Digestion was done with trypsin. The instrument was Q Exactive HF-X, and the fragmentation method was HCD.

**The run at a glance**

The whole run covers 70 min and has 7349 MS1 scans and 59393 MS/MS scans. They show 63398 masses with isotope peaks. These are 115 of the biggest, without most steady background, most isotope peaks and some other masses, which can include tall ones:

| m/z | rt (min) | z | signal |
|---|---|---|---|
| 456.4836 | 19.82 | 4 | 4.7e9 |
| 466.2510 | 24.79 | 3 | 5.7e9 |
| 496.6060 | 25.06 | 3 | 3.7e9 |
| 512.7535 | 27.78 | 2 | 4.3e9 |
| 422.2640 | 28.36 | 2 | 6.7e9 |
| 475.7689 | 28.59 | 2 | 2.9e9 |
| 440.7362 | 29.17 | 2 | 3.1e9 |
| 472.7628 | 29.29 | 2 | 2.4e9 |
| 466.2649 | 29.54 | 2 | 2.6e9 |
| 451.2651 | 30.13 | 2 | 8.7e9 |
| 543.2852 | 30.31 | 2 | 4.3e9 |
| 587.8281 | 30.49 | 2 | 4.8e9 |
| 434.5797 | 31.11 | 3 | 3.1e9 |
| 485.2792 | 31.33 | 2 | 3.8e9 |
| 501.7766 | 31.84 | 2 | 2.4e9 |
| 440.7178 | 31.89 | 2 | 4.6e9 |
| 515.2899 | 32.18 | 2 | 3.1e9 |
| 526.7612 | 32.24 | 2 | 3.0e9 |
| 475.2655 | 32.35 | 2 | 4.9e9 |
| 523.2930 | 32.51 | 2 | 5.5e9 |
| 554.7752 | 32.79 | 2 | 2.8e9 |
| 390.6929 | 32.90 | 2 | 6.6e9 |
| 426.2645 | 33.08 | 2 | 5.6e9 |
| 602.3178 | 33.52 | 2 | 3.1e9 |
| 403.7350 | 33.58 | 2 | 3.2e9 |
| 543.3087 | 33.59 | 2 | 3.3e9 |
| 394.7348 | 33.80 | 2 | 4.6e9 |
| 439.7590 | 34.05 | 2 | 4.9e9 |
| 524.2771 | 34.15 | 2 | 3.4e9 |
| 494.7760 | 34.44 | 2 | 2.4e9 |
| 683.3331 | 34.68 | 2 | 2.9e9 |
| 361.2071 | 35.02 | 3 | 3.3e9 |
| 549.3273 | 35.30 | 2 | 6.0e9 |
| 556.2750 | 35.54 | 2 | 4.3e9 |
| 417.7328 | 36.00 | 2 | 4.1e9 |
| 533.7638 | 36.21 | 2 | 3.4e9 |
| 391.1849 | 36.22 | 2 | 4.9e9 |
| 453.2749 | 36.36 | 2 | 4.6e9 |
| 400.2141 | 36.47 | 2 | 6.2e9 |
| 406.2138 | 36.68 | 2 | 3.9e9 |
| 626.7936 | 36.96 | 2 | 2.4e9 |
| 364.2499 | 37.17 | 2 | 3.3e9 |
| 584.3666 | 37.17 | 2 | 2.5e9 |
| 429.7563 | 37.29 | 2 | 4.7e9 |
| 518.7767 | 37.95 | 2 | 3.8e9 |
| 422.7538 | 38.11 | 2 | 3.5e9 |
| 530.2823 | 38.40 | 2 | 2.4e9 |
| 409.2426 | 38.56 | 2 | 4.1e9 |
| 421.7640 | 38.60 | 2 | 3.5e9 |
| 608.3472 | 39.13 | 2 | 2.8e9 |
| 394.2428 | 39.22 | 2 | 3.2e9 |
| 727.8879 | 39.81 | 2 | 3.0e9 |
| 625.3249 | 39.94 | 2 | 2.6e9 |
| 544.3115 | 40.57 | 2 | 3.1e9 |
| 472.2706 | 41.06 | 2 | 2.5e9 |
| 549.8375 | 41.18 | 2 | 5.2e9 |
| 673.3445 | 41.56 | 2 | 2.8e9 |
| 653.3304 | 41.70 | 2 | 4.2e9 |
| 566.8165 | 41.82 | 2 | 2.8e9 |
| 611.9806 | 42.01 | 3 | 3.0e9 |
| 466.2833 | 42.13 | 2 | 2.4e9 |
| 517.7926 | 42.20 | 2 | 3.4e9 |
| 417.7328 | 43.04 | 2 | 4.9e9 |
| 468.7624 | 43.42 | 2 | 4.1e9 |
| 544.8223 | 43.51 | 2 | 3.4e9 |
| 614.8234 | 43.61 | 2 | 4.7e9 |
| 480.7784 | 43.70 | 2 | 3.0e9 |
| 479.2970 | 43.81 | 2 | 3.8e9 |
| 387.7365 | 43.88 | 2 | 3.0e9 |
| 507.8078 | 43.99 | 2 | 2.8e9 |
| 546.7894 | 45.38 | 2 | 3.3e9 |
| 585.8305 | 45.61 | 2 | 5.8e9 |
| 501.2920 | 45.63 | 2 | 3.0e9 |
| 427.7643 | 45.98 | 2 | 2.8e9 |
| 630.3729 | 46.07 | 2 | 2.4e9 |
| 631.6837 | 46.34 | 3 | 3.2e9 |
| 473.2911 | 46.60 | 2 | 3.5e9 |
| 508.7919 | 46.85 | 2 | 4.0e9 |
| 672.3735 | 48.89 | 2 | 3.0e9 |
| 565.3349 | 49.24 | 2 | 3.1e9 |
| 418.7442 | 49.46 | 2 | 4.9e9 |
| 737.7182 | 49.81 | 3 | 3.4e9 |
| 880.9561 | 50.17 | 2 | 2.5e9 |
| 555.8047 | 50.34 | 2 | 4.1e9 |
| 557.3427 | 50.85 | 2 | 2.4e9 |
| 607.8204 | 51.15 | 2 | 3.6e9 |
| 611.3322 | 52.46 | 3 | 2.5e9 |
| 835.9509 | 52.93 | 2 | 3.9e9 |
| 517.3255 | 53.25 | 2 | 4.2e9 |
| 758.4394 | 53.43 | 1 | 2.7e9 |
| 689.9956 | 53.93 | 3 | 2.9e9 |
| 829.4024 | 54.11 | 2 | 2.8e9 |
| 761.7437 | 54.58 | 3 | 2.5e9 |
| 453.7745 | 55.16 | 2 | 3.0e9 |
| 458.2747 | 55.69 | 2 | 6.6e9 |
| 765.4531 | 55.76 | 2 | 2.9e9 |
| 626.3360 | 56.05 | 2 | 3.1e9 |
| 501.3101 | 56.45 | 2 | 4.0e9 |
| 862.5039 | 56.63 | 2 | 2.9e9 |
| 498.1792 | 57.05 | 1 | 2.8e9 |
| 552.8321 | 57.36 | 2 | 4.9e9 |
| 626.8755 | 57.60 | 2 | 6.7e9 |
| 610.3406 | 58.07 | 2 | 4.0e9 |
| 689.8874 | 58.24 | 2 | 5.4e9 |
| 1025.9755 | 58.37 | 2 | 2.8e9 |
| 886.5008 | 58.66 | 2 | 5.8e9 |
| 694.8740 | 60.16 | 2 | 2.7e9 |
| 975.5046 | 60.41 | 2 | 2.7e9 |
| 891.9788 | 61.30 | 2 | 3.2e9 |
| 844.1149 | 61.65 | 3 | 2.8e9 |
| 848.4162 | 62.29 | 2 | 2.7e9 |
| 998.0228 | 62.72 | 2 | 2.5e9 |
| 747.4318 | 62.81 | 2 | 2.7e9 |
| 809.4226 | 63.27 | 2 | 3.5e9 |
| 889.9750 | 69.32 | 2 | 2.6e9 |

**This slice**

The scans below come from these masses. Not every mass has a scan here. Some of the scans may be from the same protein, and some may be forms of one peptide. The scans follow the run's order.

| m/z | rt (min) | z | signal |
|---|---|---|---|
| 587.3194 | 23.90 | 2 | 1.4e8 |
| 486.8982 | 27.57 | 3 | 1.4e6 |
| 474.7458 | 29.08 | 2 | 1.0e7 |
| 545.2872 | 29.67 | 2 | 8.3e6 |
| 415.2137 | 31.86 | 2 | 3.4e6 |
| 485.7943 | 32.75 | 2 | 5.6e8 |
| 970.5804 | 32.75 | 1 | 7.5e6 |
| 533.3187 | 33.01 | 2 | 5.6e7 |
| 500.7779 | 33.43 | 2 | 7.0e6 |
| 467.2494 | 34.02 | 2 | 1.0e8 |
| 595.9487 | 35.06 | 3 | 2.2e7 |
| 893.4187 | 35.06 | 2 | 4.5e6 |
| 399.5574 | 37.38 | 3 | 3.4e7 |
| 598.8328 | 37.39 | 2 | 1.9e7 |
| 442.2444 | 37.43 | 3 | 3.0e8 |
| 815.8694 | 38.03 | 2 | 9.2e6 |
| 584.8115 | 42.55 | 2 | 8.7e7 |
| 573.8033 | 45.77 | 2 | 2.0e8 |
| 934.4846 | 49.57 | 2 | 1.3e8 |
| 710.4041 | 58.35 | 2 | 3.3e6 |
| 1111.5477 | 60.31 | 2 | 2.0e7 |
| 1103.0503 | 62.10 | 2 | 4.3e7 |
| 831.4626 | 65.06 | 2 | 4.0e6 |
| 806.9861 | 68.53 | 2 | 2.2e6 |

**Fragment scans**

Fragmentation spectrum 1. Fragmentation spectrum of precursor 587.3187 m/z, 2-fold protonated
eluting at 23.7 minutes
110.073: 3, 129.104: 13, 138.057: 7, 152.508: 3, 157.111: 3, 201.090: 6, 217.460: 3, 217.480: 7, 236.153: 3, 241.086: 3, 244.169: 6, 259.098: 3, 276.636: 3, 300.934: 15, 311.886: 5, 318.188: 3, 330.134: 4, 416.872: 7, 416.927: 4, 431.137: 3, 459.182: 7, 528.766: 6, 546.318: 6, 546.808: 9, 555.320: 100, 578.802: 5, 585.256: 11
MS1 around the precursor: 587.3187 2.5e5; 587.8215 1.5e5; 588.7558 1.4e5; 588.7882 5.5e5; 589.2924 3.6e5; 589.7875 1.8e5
Fragment annotation: nothing assigned
Putative IDs: no confident match

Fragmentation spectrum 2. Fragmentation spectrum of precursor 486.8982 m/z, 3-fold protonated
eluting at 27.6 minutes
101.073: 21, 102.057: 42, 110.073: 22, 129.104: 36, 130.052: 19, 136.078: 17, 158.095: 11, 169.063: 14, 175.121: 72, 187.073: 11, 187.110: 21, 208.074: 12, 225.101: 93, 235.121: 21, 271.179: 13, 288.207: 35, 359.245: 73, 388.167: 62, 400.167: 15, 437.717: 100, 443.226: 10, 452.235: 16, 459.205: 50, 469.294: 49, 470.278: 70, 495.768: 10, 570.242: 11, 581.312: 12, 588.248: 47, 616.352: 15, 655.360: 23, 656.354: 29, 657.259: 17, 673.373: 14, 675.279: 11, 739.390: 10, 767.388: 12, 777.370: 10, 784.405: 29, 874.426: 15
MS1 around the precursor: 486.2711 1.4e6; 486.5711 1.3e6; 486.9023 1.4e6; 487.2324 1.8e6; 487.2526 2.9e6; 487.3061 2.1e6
Fragment annotation: immonium Q = 101.073; immonium E = 102.057; immonium H = 110.073; immonium Y = 136.078; y1-NH3 = 158.095; internal Q[-17.0265]G = 169.063; y1 = 175.121; internal GE = 187.073; b2 = 225.101; y2-NH3 = 271.179; y2 = 288.207; y3 = 359.245; b3 = 388.167; b4 = 459.205; y4-H2O = 469.294; y4-NH3 = 470.278; b5-H2O = 570.242; b5 = 588.248; y5 = 616.352; y6-H2O = 655.360; y6 = 673.373; b6 = 675.279; y7 = 784.405
Putative IDs:
#1 SHYAESQ[-17.0265]GEQALR (leaning, 70%)
Protein: Aminotransferase (C122C_0310, A0A9Q3SUM3), if the peptide is right

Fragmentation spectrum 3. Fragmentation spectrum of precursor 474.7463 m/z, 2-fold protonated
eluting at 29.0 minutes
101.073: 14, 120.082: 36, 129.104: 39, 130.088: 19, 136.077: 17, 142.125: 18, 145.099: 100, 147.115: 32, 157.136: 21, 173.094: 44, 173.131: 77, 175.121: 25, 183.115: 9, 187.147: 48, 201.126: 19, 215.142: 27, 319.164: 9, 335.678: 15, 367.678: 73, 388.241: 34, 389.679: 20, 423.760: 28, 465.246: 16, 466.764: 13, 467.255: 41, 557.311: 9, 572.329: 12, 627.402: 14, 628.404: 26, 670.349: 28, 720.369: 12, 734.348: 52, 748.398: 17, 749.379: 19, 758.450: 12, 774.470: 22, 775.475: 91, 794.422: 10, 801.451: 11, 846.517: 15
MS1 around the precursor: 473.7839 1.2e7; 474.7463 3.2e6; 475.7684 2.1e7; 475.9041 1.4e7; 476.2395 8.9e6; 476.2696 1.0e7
Fragment annotation: nothing assigned
Putative IDs: not identified

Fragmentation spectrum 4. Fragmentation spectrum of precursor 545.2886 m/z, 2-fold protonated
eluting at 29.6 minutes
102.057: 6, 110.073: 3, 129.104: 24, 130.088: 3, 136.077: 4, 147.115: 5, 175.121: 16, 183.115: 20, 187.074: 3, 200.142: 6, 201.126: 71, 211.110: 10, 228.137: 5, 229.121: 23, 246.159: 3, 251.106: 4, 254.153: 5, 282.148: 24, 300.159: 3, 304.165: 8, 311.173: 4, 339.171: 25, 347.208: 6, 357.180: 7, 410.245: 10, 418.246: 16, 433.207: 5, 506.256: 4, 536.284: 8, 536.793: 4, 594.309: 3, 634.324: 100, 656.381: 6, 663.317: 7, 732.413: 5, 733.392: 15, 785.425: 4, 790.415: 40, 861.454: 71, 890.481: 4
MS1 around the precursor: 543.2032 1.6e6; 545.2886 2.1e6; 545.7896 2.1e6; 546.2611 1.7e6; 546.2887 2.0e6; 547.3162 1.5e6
Fragment annotation: a1 = 102.057; y1 = 175.121; a2 = 201.126; b2-H2O = 211.110; internal VAG = 228.137; b2 = 229.121; y2 = 246.159; b3-H2O = 282.148; b3 = 300.159; b4-H2O = 339.171; y3 = 347.208; b4 = 357.180; y4 = 418.246; p-H2O 2+ = 536.284; y6 = 634.324; y7 = 733.392; y8 = 790.415; y9 = 861.454
Putative IDs:
#1 EVAGVSEATAR (confident, 99%)
Protein: Large ribosomal subunit protein uL16 (rplP, A0A9Q3XSI9)

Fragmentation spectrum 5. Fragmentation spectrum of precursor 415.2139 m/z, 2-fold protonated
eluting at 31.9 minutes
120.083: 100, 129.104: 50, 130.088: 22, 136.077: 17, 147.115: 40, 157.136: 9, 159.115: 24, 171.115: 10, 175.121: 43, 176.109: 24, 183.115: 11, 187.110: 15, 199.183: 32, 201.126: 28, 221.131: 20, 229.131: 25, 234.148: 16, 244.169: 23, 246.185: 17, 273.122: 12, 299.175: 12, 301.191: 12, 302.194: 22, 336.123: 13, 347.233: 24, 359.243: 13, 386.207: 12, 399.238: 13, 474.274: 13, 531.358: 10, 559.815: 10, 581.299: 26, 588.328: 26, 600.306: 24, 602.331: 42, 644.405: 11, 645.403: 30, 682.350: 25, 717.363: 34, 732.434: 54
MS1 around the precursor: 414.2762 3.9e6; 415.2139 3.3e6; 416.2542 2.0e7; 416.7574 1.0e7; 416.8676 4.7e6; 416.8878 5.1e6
Fragment annotation: immonium F = 120.083; y1-NH3 = 130.088; immonium Y = 136.077; y1 = 147.115; a2 = 221.131; y2 = 246.185; y5 = 581.299; y6 = 682.350
Putative IDs:
#1 FTGDYVK (leaning, 65%)
Protein: AraC family transcriptional regulator (C122C_1138, A0A9Q3SYA8), if the peptide is right

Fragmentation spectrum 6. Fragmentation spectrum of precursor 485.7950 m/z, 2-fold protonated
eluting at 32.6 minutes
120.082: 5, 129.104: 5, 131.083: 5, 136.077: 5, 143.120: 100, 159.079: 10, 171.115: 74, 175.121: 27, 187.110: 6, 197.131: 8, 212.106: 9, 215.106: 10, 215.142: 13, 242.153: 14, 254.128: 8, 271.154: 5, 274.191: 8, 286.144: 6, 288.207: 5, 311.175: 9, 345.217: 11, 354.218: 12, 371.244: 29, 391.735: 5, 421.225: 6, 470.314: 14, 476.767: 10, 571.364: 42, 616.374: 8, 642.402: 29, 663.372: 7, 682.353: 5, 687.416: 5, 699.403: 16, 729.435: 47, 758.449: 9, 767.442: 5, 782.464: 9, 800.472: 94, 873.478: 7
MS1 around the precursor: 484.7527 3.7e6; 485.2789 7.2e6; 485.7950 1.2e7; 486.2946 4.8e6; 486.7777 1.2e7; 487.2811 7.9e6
Fragment annotation: internal AS-CO = 131.083; a2 = 143.120; internal AS = 159.079; b2 = 171.115; y1 = 175.121; internal VP = 197.131; b3 = 242.153; y2 = 274.191; b4-H2O = 311.175; y3-NH3 = 354.218; y3 = 371.244; y8-H2O 2+ = 391.735; y4 = 470.314; y5 = 571.364; y6 = 642.402; y7 = 729.435; y8-H2O = 782.464; y8 = 800.472
Putative IDs:
#1 AVASATVPVR (confident, 99%)
Protein: Aminotransferase (C122C_0310, A0A9Q3SUM3)
Probably mixed in: VDAAGLTPTK (2+), giving b2 = 215.106; b3 = 286.144; y3 = 345.217; y6 = 616.374; y7 = 687.416; y8 = 758.449; y9 = 873.478

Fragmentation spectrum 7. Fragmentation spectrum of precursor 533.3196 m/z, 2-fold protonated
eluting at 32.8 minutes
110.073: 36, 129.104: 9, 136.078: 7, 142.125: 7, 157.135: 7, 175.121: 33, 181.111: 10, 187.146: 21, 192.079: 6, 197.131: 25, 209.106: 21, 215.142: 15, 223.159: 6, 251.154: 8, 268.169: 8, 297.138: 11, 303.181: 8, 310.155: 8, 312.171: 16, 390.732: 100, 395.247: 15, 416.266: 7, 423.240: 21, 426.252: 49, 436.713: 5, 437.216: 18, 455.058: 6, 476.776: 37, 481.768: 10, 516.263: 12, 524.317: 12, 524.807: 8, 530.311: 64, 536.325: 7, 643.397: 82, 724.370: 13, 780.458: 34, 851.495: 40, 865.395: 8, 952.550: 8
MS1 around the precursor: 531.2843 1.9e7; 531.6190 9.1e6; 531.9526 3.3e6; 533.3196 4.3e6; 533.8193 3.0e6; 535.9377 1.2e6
Fragment annotation: immonium H = 110.073; y1 = 175.121; internal AH-CO = 181.111; a2 = 187.146; b2-H2O = 197.131; internal AH = 209.106; b2 = 215.142; internal HI-CO = 223.159; internal HI = 251.154; b3-H2O = 268.169; internal TAH = 310.155; y6 2+ = 390.732; a4 = 395.247; y3 = 416.266; b4 = 423.240; y7 2+ = 426.252; y8 2+ = 476.776; p-H2O 2+ = 524.317; p-NH3 2+ = 524.807; y4 = 530.311; b5 = 536.325; y5 = 643.397; y6 = 780.458; y7 = 851.495; y8 = 952.550
Putative IDs:
#1 LTAHINQLR (confident, 99%)
Protein: Aminotransferase (C122C_0310, A0A9Q3SUM3)

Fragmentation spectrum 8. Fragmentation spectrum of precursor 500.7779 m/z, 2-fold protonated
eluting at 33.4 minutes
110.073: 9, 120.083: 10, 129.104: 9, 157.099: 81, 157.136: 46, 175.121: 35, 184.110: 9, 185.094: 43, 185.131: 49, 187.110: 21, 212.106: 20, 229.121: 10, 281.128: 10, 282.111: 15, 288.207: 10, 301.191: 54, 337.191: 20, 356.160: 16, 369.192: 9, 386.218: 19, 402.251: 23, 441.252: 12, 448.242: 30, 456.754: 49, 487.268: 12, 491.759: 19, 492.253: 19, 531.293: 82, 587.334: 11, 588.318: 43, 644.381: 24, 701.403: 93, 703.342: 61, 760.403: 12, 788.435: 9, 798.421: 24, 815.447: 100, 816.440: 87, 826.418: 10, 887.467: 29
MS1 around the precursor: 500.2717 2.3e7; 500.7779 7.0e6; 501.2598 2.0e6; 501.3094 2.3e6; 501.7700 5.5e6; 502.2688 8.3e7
Fragment annotation: a2 = 157.136; y1 = 175.121; b2 = 185.131; y3-NH3 = 369.192; y3 = 386.218; y4 = 487.268; y5 = 588.318; y6 = 703.342; y7-H2O = 798.421; y7 = 816.440; y8 = 887.467
Putative IDs:
#1 IAIDTTPNR (fairly confident, 90%)
Protein: Aminotransferase (C122C_0310, A0A9Q3SUM3)

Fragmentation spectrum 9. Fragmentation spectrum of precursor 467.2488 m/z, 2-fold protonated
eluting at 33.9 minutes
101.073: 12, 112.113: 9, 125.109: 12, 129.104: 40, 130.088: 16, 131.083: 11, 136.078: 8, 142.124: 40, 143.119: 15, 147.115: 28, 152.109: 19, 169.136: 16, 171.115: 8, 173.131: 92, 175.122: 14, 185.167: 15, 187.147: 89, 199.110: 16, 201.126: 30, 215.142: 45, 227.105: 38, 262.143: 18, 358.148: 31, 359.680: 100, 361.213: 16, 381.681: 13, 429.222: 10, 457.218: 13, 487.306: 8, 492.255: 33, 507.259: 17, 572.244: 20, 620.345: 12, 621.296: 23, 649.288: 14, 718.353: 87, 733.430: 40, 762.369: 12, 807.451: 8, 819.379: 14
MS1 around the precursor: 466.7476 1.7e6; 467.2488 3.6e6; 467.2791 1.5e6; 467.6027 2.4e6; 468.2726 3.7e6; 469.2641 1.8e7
Fragment annotation: y1-H2O = 129.104; y1-NH3 = 130.088; y1 = 147.115; internal TP-CO = 171.115; a2 = 187.147; internal TP = 199.110; b2 = 215.142; internal PE = 227.105; y2 = 262.143; internal PEM = 358.148; y6 2+ = 359.680; y3 = 361.213; internal PEMV = 457.218; y4 = 492.255; internal PEMVD = 572.244; y5 = 621.296; y6 = 718.353
Putative IDs:
#1 LTPEMVDK at M+1 (confident, 99%)
Protein: Aminotransferase (C122C_0310, A0A9Q3SUM3)

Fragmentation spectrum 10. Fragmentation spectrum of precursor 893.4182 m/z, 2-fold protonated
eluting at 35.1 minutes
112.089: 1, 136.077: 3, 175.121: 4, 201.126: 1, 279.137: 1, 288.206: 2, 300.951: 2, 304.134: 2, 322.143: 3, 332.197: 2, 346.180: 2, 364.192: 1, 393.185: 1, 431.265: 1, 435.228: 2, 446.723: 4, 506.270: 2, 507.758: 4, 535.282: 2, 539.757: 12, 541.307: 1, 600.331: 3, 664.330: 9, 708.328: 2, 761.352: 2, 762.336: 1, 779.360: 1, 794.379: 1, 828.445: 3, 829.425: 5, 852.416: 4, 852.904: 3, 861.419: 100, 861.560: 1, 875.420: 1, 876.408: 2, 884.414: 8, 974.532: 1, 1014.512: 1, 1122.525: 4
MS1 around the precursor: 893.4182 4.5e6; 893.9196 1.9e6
Fragment annotation: immonium R-NH3 = 112.089; immonium Y = 136.077; y1 = 175.121; b2 = 201.126; internal SYA-H2O = 304.134; internal SYA = 322.143; b3-H2O = 346.180; b3 = 364.192; internal SYAA = 393.185; b4 = 435.228; b5 = 506.270; y9-CH4SO 2+ = 507.758; y4 = 535.282; y9 2+ = 539.757; y5-CH4SO = 600.331; y5 = 664.330; b7 = 708.328; b8-H2O = 761.352; y6-NH3 = 762.336; b8 = 779.360; y7-CH4SO = 828.445; p-CH4SO 2+ = 861.419; y7-NH3 = 875.420; p-H2O 2+ = 884.414; y9-CH4SO = 1014.512; b11 = 1122.525
Putative IDs:
#1 ISYAASDADLDEGM[+15.9949]RR (confident, 99%)
Protein: Aminotransferase (C122C_0310, A0A9Q3SUM3)

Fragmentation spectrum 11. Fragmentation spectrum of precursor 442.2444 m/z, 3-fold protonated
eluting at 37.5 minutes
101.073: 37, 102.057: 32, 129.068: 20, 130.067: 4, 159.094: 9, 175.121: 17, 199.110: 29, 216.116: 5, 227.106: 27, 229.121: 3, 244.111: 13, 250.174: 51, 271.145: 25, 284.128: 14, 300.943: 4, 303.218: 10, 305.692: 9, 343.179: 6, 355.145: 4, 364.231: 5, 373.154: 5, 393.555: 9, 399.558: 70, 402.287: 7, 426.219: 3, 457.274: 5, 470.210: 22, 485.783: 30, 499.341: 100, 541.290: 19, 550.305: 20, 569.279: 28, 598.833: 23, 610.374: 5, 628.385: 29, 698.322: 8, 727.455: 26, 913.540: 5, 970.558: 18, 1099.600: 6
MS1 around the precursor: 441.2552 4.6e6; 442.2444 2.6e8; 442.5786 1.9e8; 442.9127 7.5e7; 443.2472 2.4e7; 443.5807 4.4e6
Fragment annotation: a2 = 101.073; immonium E = 102.057; b2 = 129.068; immonium W = 159.094; y1 = 175.121; internal PE-CO = 199.110; internal GW-CO = 216.116; internal PE = 227.106; internal VE = 229.121; internal GW = 244.111; y4 2+ = 250.174; internal PEG = 284.128; y2 = 303.218; y5-H2O 2+ = 305.692; internal GWV = 343.179; internal EGW-H2O = 355.145; y6 2+ = 364.231; internal EGW = 373.154; y10 3+ = 399.558; y3 = 402.287; y7 2+ = 457.274; internal PEGW = 470.210; y8 2+ = 485.783; y4 = 499.341; y9 2+ = 550.305; internal PEGWV = 569.279; y10 2+ = 598.833; y5-H2O = 610.374; y5 = 628.385; internal PEGWVE = 698.322; y6 = 727.455; y7 = 913.540; y8 = 970.558; y9 = 1099.600
Putative IDs:
#1 GAPEGWVEPVKR (confident, 99%)
Protein: Large ribosomal subunit protein uL16 (rplP, A0A9Q3XSI9)

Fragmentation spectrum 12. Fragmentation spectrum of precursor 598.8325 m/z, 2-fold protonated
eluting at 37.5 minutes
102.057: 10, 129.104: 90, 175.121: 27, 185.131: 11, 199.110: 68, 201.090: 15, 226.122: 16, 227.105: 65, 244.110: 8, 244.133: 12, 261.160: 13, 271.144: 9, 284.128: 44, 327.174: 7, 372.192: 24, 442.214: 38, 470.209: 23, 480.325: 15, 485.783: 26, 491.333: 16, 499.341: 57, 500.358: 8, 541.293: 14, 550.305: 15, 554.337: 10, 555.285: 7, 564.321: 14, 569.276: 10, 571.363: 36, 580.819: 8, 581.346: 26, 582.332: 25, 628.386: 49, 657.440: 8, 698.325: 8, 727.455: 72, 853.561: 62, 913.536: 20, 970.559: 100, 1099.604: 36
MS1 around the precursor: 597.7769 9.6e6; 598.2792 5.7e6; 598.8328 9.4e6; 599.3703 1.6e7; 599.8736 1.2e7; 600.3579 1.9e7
Against scan 11, this peptide measures about 128.06 Da lighter. Shared peaks include scan 11's y4, y5, y6, y7, y8, y8 2+, y9 and y9 2+.
Fragment annotation: immonium E = 102.057; y1 = 175.121; a2 = 199.110; b2 = 227.105; internal GW = 244.110; b3 = 284.128; a4 = 442.214; b4 = 470.209; y8 2+ = 485.783; y4 = 499.341; y9 2+ = 550.305; b5 = 569.276; y5 = 628.386; b6 = 698.325; y6 = 727.455; y7 = 913.536; y8 = 970.559; y9 = 1099.604
Putative IDs:
#1 PEGWVEPVKR (confident, 99%)
Protein: Large ribosomal subunit protein uL16 (rplP, A0A9Q3XSI9)

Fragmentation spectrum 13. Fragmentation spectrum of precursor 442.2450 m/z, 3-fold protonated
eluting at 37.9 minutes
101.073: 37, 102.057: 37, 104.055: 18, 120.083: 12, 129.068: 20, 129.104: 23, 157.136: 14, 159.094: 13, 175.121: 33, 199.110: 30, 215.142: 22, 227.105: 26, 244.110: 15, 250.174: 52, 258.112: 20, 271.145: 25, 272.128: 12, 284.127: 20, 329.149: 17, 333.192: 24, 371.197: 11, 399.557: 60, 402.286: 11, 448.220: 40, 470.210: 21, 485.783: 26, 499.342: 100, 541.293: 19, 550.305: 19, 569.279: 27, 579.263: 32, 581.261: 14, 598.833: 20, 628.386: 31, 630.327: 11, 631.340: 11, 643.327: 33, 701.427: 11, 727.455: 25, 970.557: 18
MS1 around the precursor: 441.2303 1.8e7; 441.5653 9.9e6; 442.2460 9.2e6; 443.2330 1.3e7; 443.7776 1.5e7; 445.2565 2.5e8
Same precursor as scan 11 and at about the same time. Shared peaks include scan 11's y4 2+, y5, y6, y8, y8 2+, y9 2+, y10 2+ and y10 3+.
Fragment annotation: a2 = 101.073; immonium E = 102.057; b2 = 129.068; immonium W = 159.094; y1 = 175.121; internal PE-CO = 199.110; internal PE = 227.105; internal GW = 244.110; y4 2+ = 250.174; internal PEG = 284.127; y10 3+ = 399.557; y3 = 402.286; internal PEGW = 470.210; y8 2+ = 485.783; y4 = 499.342; y9 2+ = 550.305; internal PEGWV = 569.279; y10 2+ = 598.833; y5 = 628.386; y6 = 727.455; y8 = 970.557
Putative IDs:
#1 GAPEGWVEPVKR (confident, 99%)
Protein: Large ribosomal subunit protein uL16 (rplP, A0A9Q3XSI9)

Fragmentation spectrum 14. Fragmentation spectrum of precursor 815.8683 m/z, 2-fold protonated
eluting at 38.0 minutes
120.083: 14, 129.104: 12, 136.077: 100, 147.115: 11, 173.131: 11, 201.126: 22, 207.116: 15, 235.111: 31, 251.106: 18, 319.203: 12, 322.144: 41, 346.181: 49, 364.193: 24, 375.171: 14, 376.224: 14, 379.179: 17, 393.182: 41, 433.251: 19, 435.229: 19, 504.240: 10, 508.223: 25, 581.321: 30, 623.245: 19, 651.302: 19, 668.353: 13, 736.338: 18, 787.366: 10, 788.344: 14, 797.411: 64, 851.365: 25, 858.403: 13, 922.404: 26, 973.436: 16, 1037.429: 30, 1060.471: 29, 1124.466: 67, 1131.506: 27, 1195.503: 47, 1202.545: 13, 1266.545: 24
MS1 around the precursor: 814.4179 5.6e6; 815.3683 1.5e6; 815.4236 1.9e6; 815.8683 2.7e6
Fragment annotation: immonium Y = 136.077; a2 = 173.131; b2 = 201.126; internal YA-CO = 207.116; internal YA = 235.111; internal SY = 251.106; internal SYA = 322.144; b3-H2O = 346.181; b3 = 364.193; y3 = 379.179; internal SYAA = 393.182; b4 = 435.229; y4 = 508.223; y5 = 623.245; y6 = 736.338; y7-CH4SO = 787.366; y7 = 851.365; y8-CH4SO = 858.403; y8 = 922.404; y9-CH4SO = 973.436; y9 = 1037.429; y10-CH4SO = 1060.471; y10 = 1124.466; y11-CH4SO = 1131.506; y11 = 1195.503; y12-CH4SO = 1202.545; y12 = 1266.545
Putative IDs:
#1 ISYAASDADLDEGM[+15.9949]R at M+1 (confident, 99%)
Protein: Aminotransferase (C122C_0310, A0A9Q3SUM3)

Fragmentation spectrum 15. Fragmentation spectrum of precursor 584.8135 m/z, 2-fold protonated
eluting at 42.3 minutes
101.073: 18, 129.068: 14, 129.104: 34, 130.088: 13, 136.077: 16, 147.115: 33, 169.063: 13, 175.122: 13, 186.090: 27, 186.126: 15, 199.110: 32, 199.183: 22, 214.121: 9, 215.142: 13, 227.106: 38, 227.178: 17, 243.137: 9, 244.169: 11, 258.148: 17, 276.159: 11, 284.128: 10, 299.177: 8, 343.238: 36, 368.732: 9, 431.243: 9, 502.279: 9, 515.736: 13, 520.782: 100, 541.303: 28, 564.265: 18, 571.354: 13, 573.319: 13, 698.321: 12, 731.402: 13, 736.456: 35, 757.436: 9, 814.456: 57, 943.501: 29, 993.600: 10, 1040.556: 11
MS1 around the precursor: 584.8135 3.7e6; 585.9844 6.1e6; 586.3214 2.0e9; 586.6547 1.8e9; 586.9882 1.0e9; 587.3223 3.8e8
Compared with scan 11, the neutral mass is about 156.10 Da lighter. Shared peaks include scan 11's b2. Moved by the same mass: that scan's y2 to 147.115 (y1 here), y4 to 343.238 (y3 here), y6 to 571.354 (y5 here), y7 to 757.436 (y6 here), y8 to 814.456 (y7 here).
Fragment annotation: a2 = 101.073; b2 = 129.068; y1-H2O = 129.104; y1-NH3 = 130.088; y1 = 147.115; internal PE-CO = 199.110; internal PE = 227.106; internal PEG = 284.128; y3 = 343.238; y9 2+ = 520.782; y5 = 571.354; internal PEGWVE = 698.321; y6 = 757.436; y7 = 814.456; y8 = 943.501; y9 = 1040.556
Putative IDs:
#1 GAPEGWVEPVK (confident, 99%)
Protein: Large ribosomal subunit protein uL16 (rplP, A0A9Q3XSI9)

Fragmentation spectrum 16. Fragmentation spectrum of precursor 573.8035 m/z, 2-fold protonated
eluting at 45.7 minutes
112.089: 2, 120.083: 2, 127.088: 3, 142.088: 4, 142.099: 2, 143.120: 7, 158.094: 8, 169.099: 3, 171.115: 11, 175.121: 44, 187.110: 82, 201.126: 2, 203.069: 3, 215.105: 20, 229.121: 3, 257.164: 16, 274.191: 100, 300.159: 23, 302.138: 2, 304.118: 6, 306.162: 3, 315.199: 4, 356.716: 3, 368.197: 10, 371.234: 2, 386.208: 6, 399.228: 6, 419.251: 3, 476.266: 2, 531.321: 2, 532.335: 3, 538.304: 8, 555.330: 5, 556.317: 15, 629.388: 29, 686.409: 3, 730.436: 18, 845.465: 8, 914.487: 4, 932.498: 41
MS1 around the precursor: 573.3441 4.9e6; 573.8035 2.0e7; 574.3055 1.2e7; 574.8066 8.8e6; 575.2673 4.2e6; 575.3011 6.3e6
Fragment annotation: immonium R-NH3 = 112.089; y1-NH3 = 158.094; y1 = 175.121; a2 = 187.110; internal SD = 203.069; b2 = 215.105; b3 = 302.138; internal SDT = 304.118; y2 = 306.162; y5 2+ = 315.199; y6-H2O 2+ = 356.716; y3 = 419.251; y4 = 532.335; y5 = 629.388; y6 = 730.436; y7 = 845.465; y8-H2O = 914.487; y8 = 932.498
Putative IDs:
#1 DVSDTPIIMR (confident, 99%)
Protein: Aminotransferase (C122C_0310, A0A9Q3SUM3)

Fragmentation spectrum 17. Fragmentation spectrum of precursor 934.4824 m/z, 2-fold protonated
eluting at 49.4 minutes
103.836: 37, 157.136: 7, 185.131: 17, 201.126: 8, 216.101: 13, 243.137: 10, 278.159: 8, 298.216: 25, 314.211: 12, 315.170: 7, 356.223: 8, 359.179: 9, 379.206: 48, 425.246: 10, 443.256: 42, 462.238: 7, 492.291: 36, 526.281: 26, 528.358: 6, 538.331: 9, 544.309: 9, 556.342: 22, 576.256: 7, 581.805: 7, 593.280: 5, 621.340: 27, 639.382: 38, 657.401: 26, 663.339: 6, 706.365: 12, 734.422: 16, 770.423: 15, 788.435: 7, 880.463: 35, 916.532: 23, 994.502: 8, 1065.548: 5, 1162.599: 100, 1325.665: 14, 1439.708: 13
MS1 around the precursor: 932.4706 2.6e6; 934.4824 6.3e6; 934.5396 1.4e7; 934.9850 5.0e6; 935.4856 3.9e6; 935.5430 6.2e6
Fragment annotation: a2 = 157.136; b2 = 185.131; b3 = 298.216; internal LMN = 359.179; b5-NH3 = 526.281; y11 2+ = 581.805; y12 2+ = 663.339; b6 = 706.365; y8 = 880.463; y9 = 994.502; y10 = 1065.548; y11 = 1162.599; y12 = 1325.665; y13 = 1439.708
Putative IDs:
#1 AILMNYPANPTGVTYSR (confident, 99%)
Protein: Aminotransferase (C122C_0310, A0A9Q3SUM3)

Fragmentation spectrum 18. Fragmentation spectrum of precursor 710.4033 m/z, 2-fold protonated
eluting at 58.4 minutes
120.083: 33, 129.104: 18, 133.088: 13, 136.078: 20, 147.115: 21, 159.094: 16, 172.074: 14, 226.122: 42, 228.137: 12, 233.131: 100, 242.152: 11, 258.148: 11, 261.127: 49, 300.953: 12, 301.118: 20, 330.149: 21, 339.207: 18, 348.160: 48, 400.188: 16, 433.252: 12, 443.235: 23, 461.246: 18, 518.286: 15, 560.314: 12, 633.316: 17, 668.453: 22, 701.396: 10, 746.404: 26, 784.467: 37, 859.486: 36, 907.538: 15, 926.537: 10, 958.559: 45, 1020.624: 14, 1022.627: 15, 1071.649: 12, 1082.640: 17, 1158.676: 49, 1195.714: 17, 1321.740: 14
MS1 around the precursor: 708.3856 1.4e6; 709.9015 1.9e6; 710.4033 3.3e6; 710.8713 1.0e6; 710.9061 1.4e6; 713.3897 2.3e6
Fragment annotation: immonium F = 120.083; y1-H2O = 129.104; y1 = 147.115; b1 = 172.074; b2 = 301.118; b3 = 400.188; p-H2O 2+ = 701.396; y8 = 907.538; y9 = 1020.624
Putative IDs:
#1 [+43.0058]-QEVIALAETFKK (tentative, 40%)
Protein: Aminotransferase (C122C_0310, A0A9Q3SUM3), if the peptide is right

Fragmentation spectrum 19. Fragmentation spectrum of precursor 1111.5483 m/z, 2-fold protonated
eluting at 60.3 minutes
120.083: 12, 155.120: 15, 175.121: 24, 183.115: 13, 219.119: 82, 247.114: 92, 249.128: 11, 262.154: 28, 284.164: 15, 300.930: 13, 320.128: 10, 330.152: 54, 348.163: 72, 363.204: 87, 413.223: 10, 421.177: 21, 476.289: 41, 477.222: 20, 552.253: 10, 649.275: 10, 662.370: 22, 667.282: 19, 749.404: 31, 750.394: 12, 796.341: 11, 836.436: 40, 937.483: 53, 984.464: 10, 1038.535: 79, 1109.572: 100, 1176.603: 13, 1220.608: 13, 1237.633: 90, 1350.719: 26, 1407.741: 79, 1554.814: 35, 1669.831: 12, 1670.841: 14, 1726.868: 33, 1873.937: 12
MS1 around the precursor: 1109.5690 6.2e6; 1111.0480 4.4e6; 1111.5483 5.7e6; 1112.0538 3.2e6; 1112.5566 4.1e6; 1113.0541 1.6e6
Fragment annotation: immonium F = 120.083; y1 = 175.121; b2-CH4SO = 183.115; a2 = 219.119; b2 = 247.114; internal TF = 249.128; y2 = 262.154; b3-CH4SO = 284.164; internal FGD = 320.128; b3-H2O = 330.152; b3 = 348.163; y3 = 363.204; internal TFGD = 421.177; y4 = 476.289; b4-H2O = 477.222; b5 = 552.253; b6-H2O = 649.275; y5 = 662.370; b6 = 667.282; y6 = 749.404; b7-H2O = 796.341; y7 = 836.436; y8 = 937.483; b9 = 984.464; y9 = 1038.535; y10 = 1109.572; y11-NH3 = 1220.608; y11 = 1237.633; y12 = 1350.719; y13 = 1407.741; y14 = 1554.814; y15 = 1669.831; y15 isotope = 1670.841; y16 = 1726.868; y17 = 1873.937
Putative IDs:
#1 M[+15.9949]VTFGDFGLQATTSSWITSR at M+1 (confident, 99%)
Protein: Large ribosomal subunit protein uL16 (rplP, A0A9Q3XSI9)

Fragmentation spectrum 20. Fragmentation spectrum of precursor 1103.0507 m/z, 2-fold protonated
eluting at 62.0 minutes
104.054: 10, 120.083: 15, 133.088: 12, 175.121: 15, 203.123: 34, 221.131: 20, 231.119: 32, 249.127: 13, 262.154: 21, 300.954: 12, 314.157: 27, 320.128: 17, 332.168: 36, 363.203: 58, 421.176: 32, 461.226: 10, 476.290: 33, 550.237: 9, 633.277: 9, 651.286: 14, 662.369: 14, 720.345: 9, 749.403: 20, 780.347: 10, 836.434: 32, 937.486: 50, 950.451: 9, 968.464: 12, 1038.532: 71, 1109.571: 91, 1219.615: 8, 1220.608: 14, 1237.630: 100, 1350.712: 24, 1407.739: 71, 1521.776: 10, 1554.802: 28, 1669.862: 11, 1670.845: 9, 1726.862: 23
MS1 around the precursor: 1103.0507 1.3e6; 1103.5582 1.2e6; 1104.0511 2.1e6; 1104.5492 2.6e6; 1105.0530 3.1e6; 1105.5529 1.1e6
Fragment annotation: immonium M = 104.054; immonium F = 120.083; y1 = 175.121; a2 = 203.123; internal TF-CO = 221.131; b2 = 231.119; internal TF = 249.127; y2 = 262.154; b3-H2O = 314.157; internal FGD = 320.128; b3 = 332.168; y3 = 363.203; internal TFGD = 421.176; b4-H2O = 461.226; y4 = 476.290; b6-H2O = 633.277; b6 = 651.286; y5 = 662.369; y6 = 749.403; b7-H2O = 780.347; y7 = 836.434; y8 = 937.486; b9-H2O = 950.451; b9 = 968.464; y9 = 1038.532; y10 = 1109.571; y11-H2O = 1219.615; y11-NH3 = 1220.608; y11 = 1237.630; y12 = 1350.712; y13 = 1407.739; y14 = 1554.802; y16 = 1726.862
Putative IDs:
#1 MVTFGDFGLQATTSSWITSR (confident, 99%)
Protein: Large ribosomal subunit protein uL16 (rplP, A0A9Q3XSI9)

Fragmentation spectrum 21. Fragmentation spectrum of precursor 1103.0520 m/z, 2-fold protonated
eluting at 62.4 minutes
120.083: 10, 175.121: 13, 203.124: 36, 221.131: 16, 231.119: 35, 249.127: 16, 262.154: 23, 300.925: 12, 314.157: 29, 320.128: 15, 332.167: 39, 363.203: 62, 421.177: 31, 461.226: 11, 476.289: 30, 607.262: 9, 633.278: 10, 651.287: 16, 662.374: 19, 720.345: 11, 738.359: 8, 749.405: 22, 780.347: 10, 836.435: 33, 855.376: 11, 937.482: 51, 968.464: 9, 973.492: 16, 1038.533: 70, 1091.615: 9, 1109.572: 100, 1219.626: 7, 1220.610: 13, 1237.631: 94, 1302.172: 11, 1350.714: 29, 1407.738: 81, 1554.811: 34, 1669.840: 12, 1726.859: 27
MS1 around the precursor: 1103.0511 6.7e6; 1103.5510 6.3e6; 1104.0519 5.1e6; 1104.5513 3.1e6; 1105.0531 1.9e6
Same precursor as scan 20 and at about the same time. Shared peaks include that scan's y8, y9, y10, y11, y12, y13, y14 and y16.
Fragment annotation: immonium F = 120.083; y1 = 175.121; a2 = 203.124; internal TF-CO = 221.131; b2 = 231.119; internal TF = 249.127; y2 = 262.154; b3-H2O = 314.157; internal FGD = 320.128; b3 = 332.167; y3 = 363.203; internal TFGD = 421.177; b4-H2O = 461.226; y4 = 476.289; b6-H2O = 633.278; b6 = 651.287; y5 = 662.374; y6 = 749.405; b7-H2O = 780.347; y7 = 836.435; b8 = 855.376; y8 = 937.482; b9 = 968.464; y9 = 1038.533; y10 = 1109.572; y11-H2O = 1219.626; y11-NH3 = 1220.610; y11 = 1237.631; y12 = 1350.714; y13 = 1407.738; y14 = 1554.811; y15 = 1669.840; y16 = 1726.859
Putative IDs:
#1 MVTFGDFGLQATTSSWITSR (confident, 99%)
Protein: Large ribosomal subunit protein uL16 (rplP, A0A9Q3XSI9)

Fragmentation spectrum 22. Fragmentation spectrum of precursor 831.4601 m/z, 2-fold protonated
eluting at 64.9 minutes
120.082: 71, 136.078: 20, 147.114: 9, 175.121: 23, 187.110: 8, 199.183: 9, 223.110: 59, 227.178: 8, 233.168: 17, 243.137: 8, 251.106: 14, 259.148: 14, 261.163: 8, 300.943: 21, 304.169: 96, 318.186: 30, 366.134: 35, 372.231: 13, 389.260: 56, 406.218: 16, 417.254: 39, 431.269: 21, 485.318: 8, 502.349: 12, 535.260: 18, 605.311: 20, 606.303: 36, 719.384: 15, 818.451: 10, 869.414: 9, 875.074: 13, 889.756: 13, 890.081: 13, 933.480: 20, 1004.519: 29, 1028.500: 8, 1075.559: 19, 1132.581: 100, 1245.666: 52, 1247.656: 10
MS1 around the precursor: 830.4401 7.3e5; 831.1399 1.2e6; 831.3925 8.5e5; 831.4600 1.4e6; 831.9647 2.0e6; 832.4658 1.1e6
Fragment annotation: immonium F = 120.082; y1 = 147.114; internal IL-CO = 199.183; internal IL = 227.178; internal FI-CO = 233.168; internal FI = 261.163; b3 = 304.169; internal GFI = 318.186; a4 = 389.260; y3 = 406.218; b4 = 417.254; internal GFIL = 431.269; y4 = 535.260; y5 = 606.303; y6 = 719.384; y7 = 818.451; y8 = 933.480; y9 = 1004.519; y10 = 1075.559; y11 = 1132.581; y12 = 1245.666
Putative IDs:
#1 VGFILGAADVIAEMQK (confident, 99%)
Protein: Aminotransferase (C122C_0310, A0A9Q3SUM3)

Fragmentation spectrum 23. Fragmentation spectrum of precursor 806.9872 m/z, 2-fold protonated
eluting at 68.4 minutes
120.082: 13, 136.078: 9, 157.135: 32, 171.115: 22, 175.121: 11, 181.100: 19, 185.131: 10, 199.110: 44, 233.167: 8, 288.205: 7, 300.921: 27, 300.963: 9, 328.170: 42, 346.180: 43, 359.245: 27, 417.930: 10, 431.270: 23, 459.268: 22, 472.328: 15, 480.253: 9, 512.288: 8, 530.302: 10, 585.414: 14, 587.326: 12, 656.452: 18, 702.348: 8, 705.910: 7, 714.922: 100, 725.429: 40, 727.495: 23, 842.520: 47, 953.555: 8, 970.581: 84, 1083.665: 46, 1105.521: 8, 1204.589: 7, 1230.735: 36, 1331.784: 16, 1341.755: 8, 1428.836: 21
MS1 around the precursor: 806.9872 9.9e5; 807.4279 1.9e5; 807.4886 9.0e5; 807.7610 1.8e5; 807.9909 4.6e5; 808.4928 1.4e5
Fragment annotation: immonium F = 120.082; a2 = 157.135; internal PT-CO = 171.115; y1 = 175.121; internal PT-H2O = 181.100; b2 = 185.131; internal PT = 199.110; y2 = 288.205; internal PTF-H2O = 328.170; internal PTF = 346.180; y3 = 359.245; internal IPTF = 459.268; y4 = 472.328; b5-H2O = 512.288; b5 = 530.302; y5 = 585.414; internal PTFIQ = 587.326; y6 = 656.452; y13-H2O 2+ = 705.910; y13 2+ = 714.922; y7 = 727.495; y8 = 842.520; y9-NH3 = 953.555; y9 = 970.581; y10 = 1083.665; y11 = 1230.735; y12 = 1331.784; y13 = 1428.836
Putative IDs:
#1 AIPTFIQDAALIALR (confident, 99%)
Protein: Aminotransferase (C122C_0310, A0A9Q3SUM3)

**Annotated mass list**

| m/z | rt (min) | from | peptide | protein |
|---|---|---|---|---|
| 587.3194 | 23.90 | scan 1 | not assigned | - |
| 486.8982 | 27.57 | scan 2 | SHYAESQ[-17.0265]GEQALR (uncertain) | Aminotransferase (A0A9Q3SUM3), if the peptide is right |
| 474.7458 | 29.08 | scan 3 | not assigned | - |
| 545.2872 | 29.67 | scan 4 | EVAGVSEATAR | rplP |
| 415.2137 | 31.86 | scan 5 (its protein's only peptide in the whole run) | FTGDYVK (uncertain) | AraC family transcriptional regulator (A0A9Q3SYA8), if the peptide is right (rests on one peptide) |
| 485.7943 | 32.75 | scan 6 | AVASATVPVR | Aminotransferase (A0A9Q3SUM3) |
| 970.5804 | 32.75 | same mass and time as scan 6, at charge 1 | AVASATVPVR | Aminotransferase (A0A9Q3SUM3) |
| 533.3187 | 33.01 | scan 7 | LTAHINQLR | Aminotransferase (A0A9Q3SUM3) |
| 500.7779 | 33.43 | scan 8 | IAIDTTPNR | Aminotransferase (A0A9Q3SUM3) |
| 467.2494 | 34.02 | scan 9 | LTPEMVDK at M+1 | Aminotransferase (A0A9Q3SUM3) |
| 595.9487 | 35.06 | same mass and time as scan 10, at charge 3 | ISYAASDADLDEGM[+15.9949]RR | Aminotransferase (A0A9Q3SUM3) |
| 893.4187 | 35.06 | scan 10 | ISYAASDADLDEGM[+15.9949]RR | Aminotransferase (A0A9Q3SUM3) |
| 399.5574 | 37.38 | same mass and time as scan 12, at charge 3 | PEGWVEPVKR | rplP |
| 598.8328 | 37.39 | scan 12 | PEGWVEPVKR | rplP |
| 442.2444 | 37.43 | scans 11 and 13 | GAPEGWVEPVKR | rplP |
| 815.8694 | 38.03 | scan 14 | ISYAASDADLDEGM[+15.9949]R at M+1 | Aminotransferase (A0A9Q3SUM3) |
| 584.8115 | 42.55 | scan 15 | GAPEGWVEPVK | rplP |
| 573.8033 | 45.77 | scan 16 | DVSDTPIIMR | Aminotransferase (A0A9Q3SUM3) |
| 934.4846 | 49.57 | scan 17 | AILMNYPANPTGVTYSR | Aminotransferase (A0A9Q3SUM3) |
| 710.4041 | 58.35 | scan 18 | [+43.0058]-QEVIALAETFKK (only a guess) | Aminotransferase (A0A9Q3SUM3), if the peptide is right |
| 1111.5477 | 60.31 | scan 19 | M[+15.9949]VTFGDFGLQATTSSWITSR at M+1 | rplP |
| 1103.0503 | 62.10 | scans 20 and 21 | MVTFGDFGLQATTSSWITSR | rplP |
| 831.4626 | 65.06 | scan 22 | VGFILGAADVIAEMQK | Aminotransferase (A0A9Q3SUM3) |
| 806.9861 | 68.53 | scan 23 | AIPTFIQDAALIALR | Aminotransferase (A0A9Q3SUM3) |

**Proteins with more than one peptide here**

- Scans 4, 11, 12, 13, 15, 19, 20 and 21: 5 peptides of Large ribosomal subunit protein uL16 (rplP, A0A9Q3XSI9). These scans cover residues 26-45, 88-99 and 105-115 of its 137 residues.
- Scans 6, 7, 8, 9, 10, 14, 16, 17, 22 and 23: 10 peptides of Aminotransferase (C122C_0310, A0A9Q3SUM3). These scans cover residues 141-149, 152-186, 246-261, 269-293 and 366-390 of its 392 residues. Scans 2 and 18 may belong here too.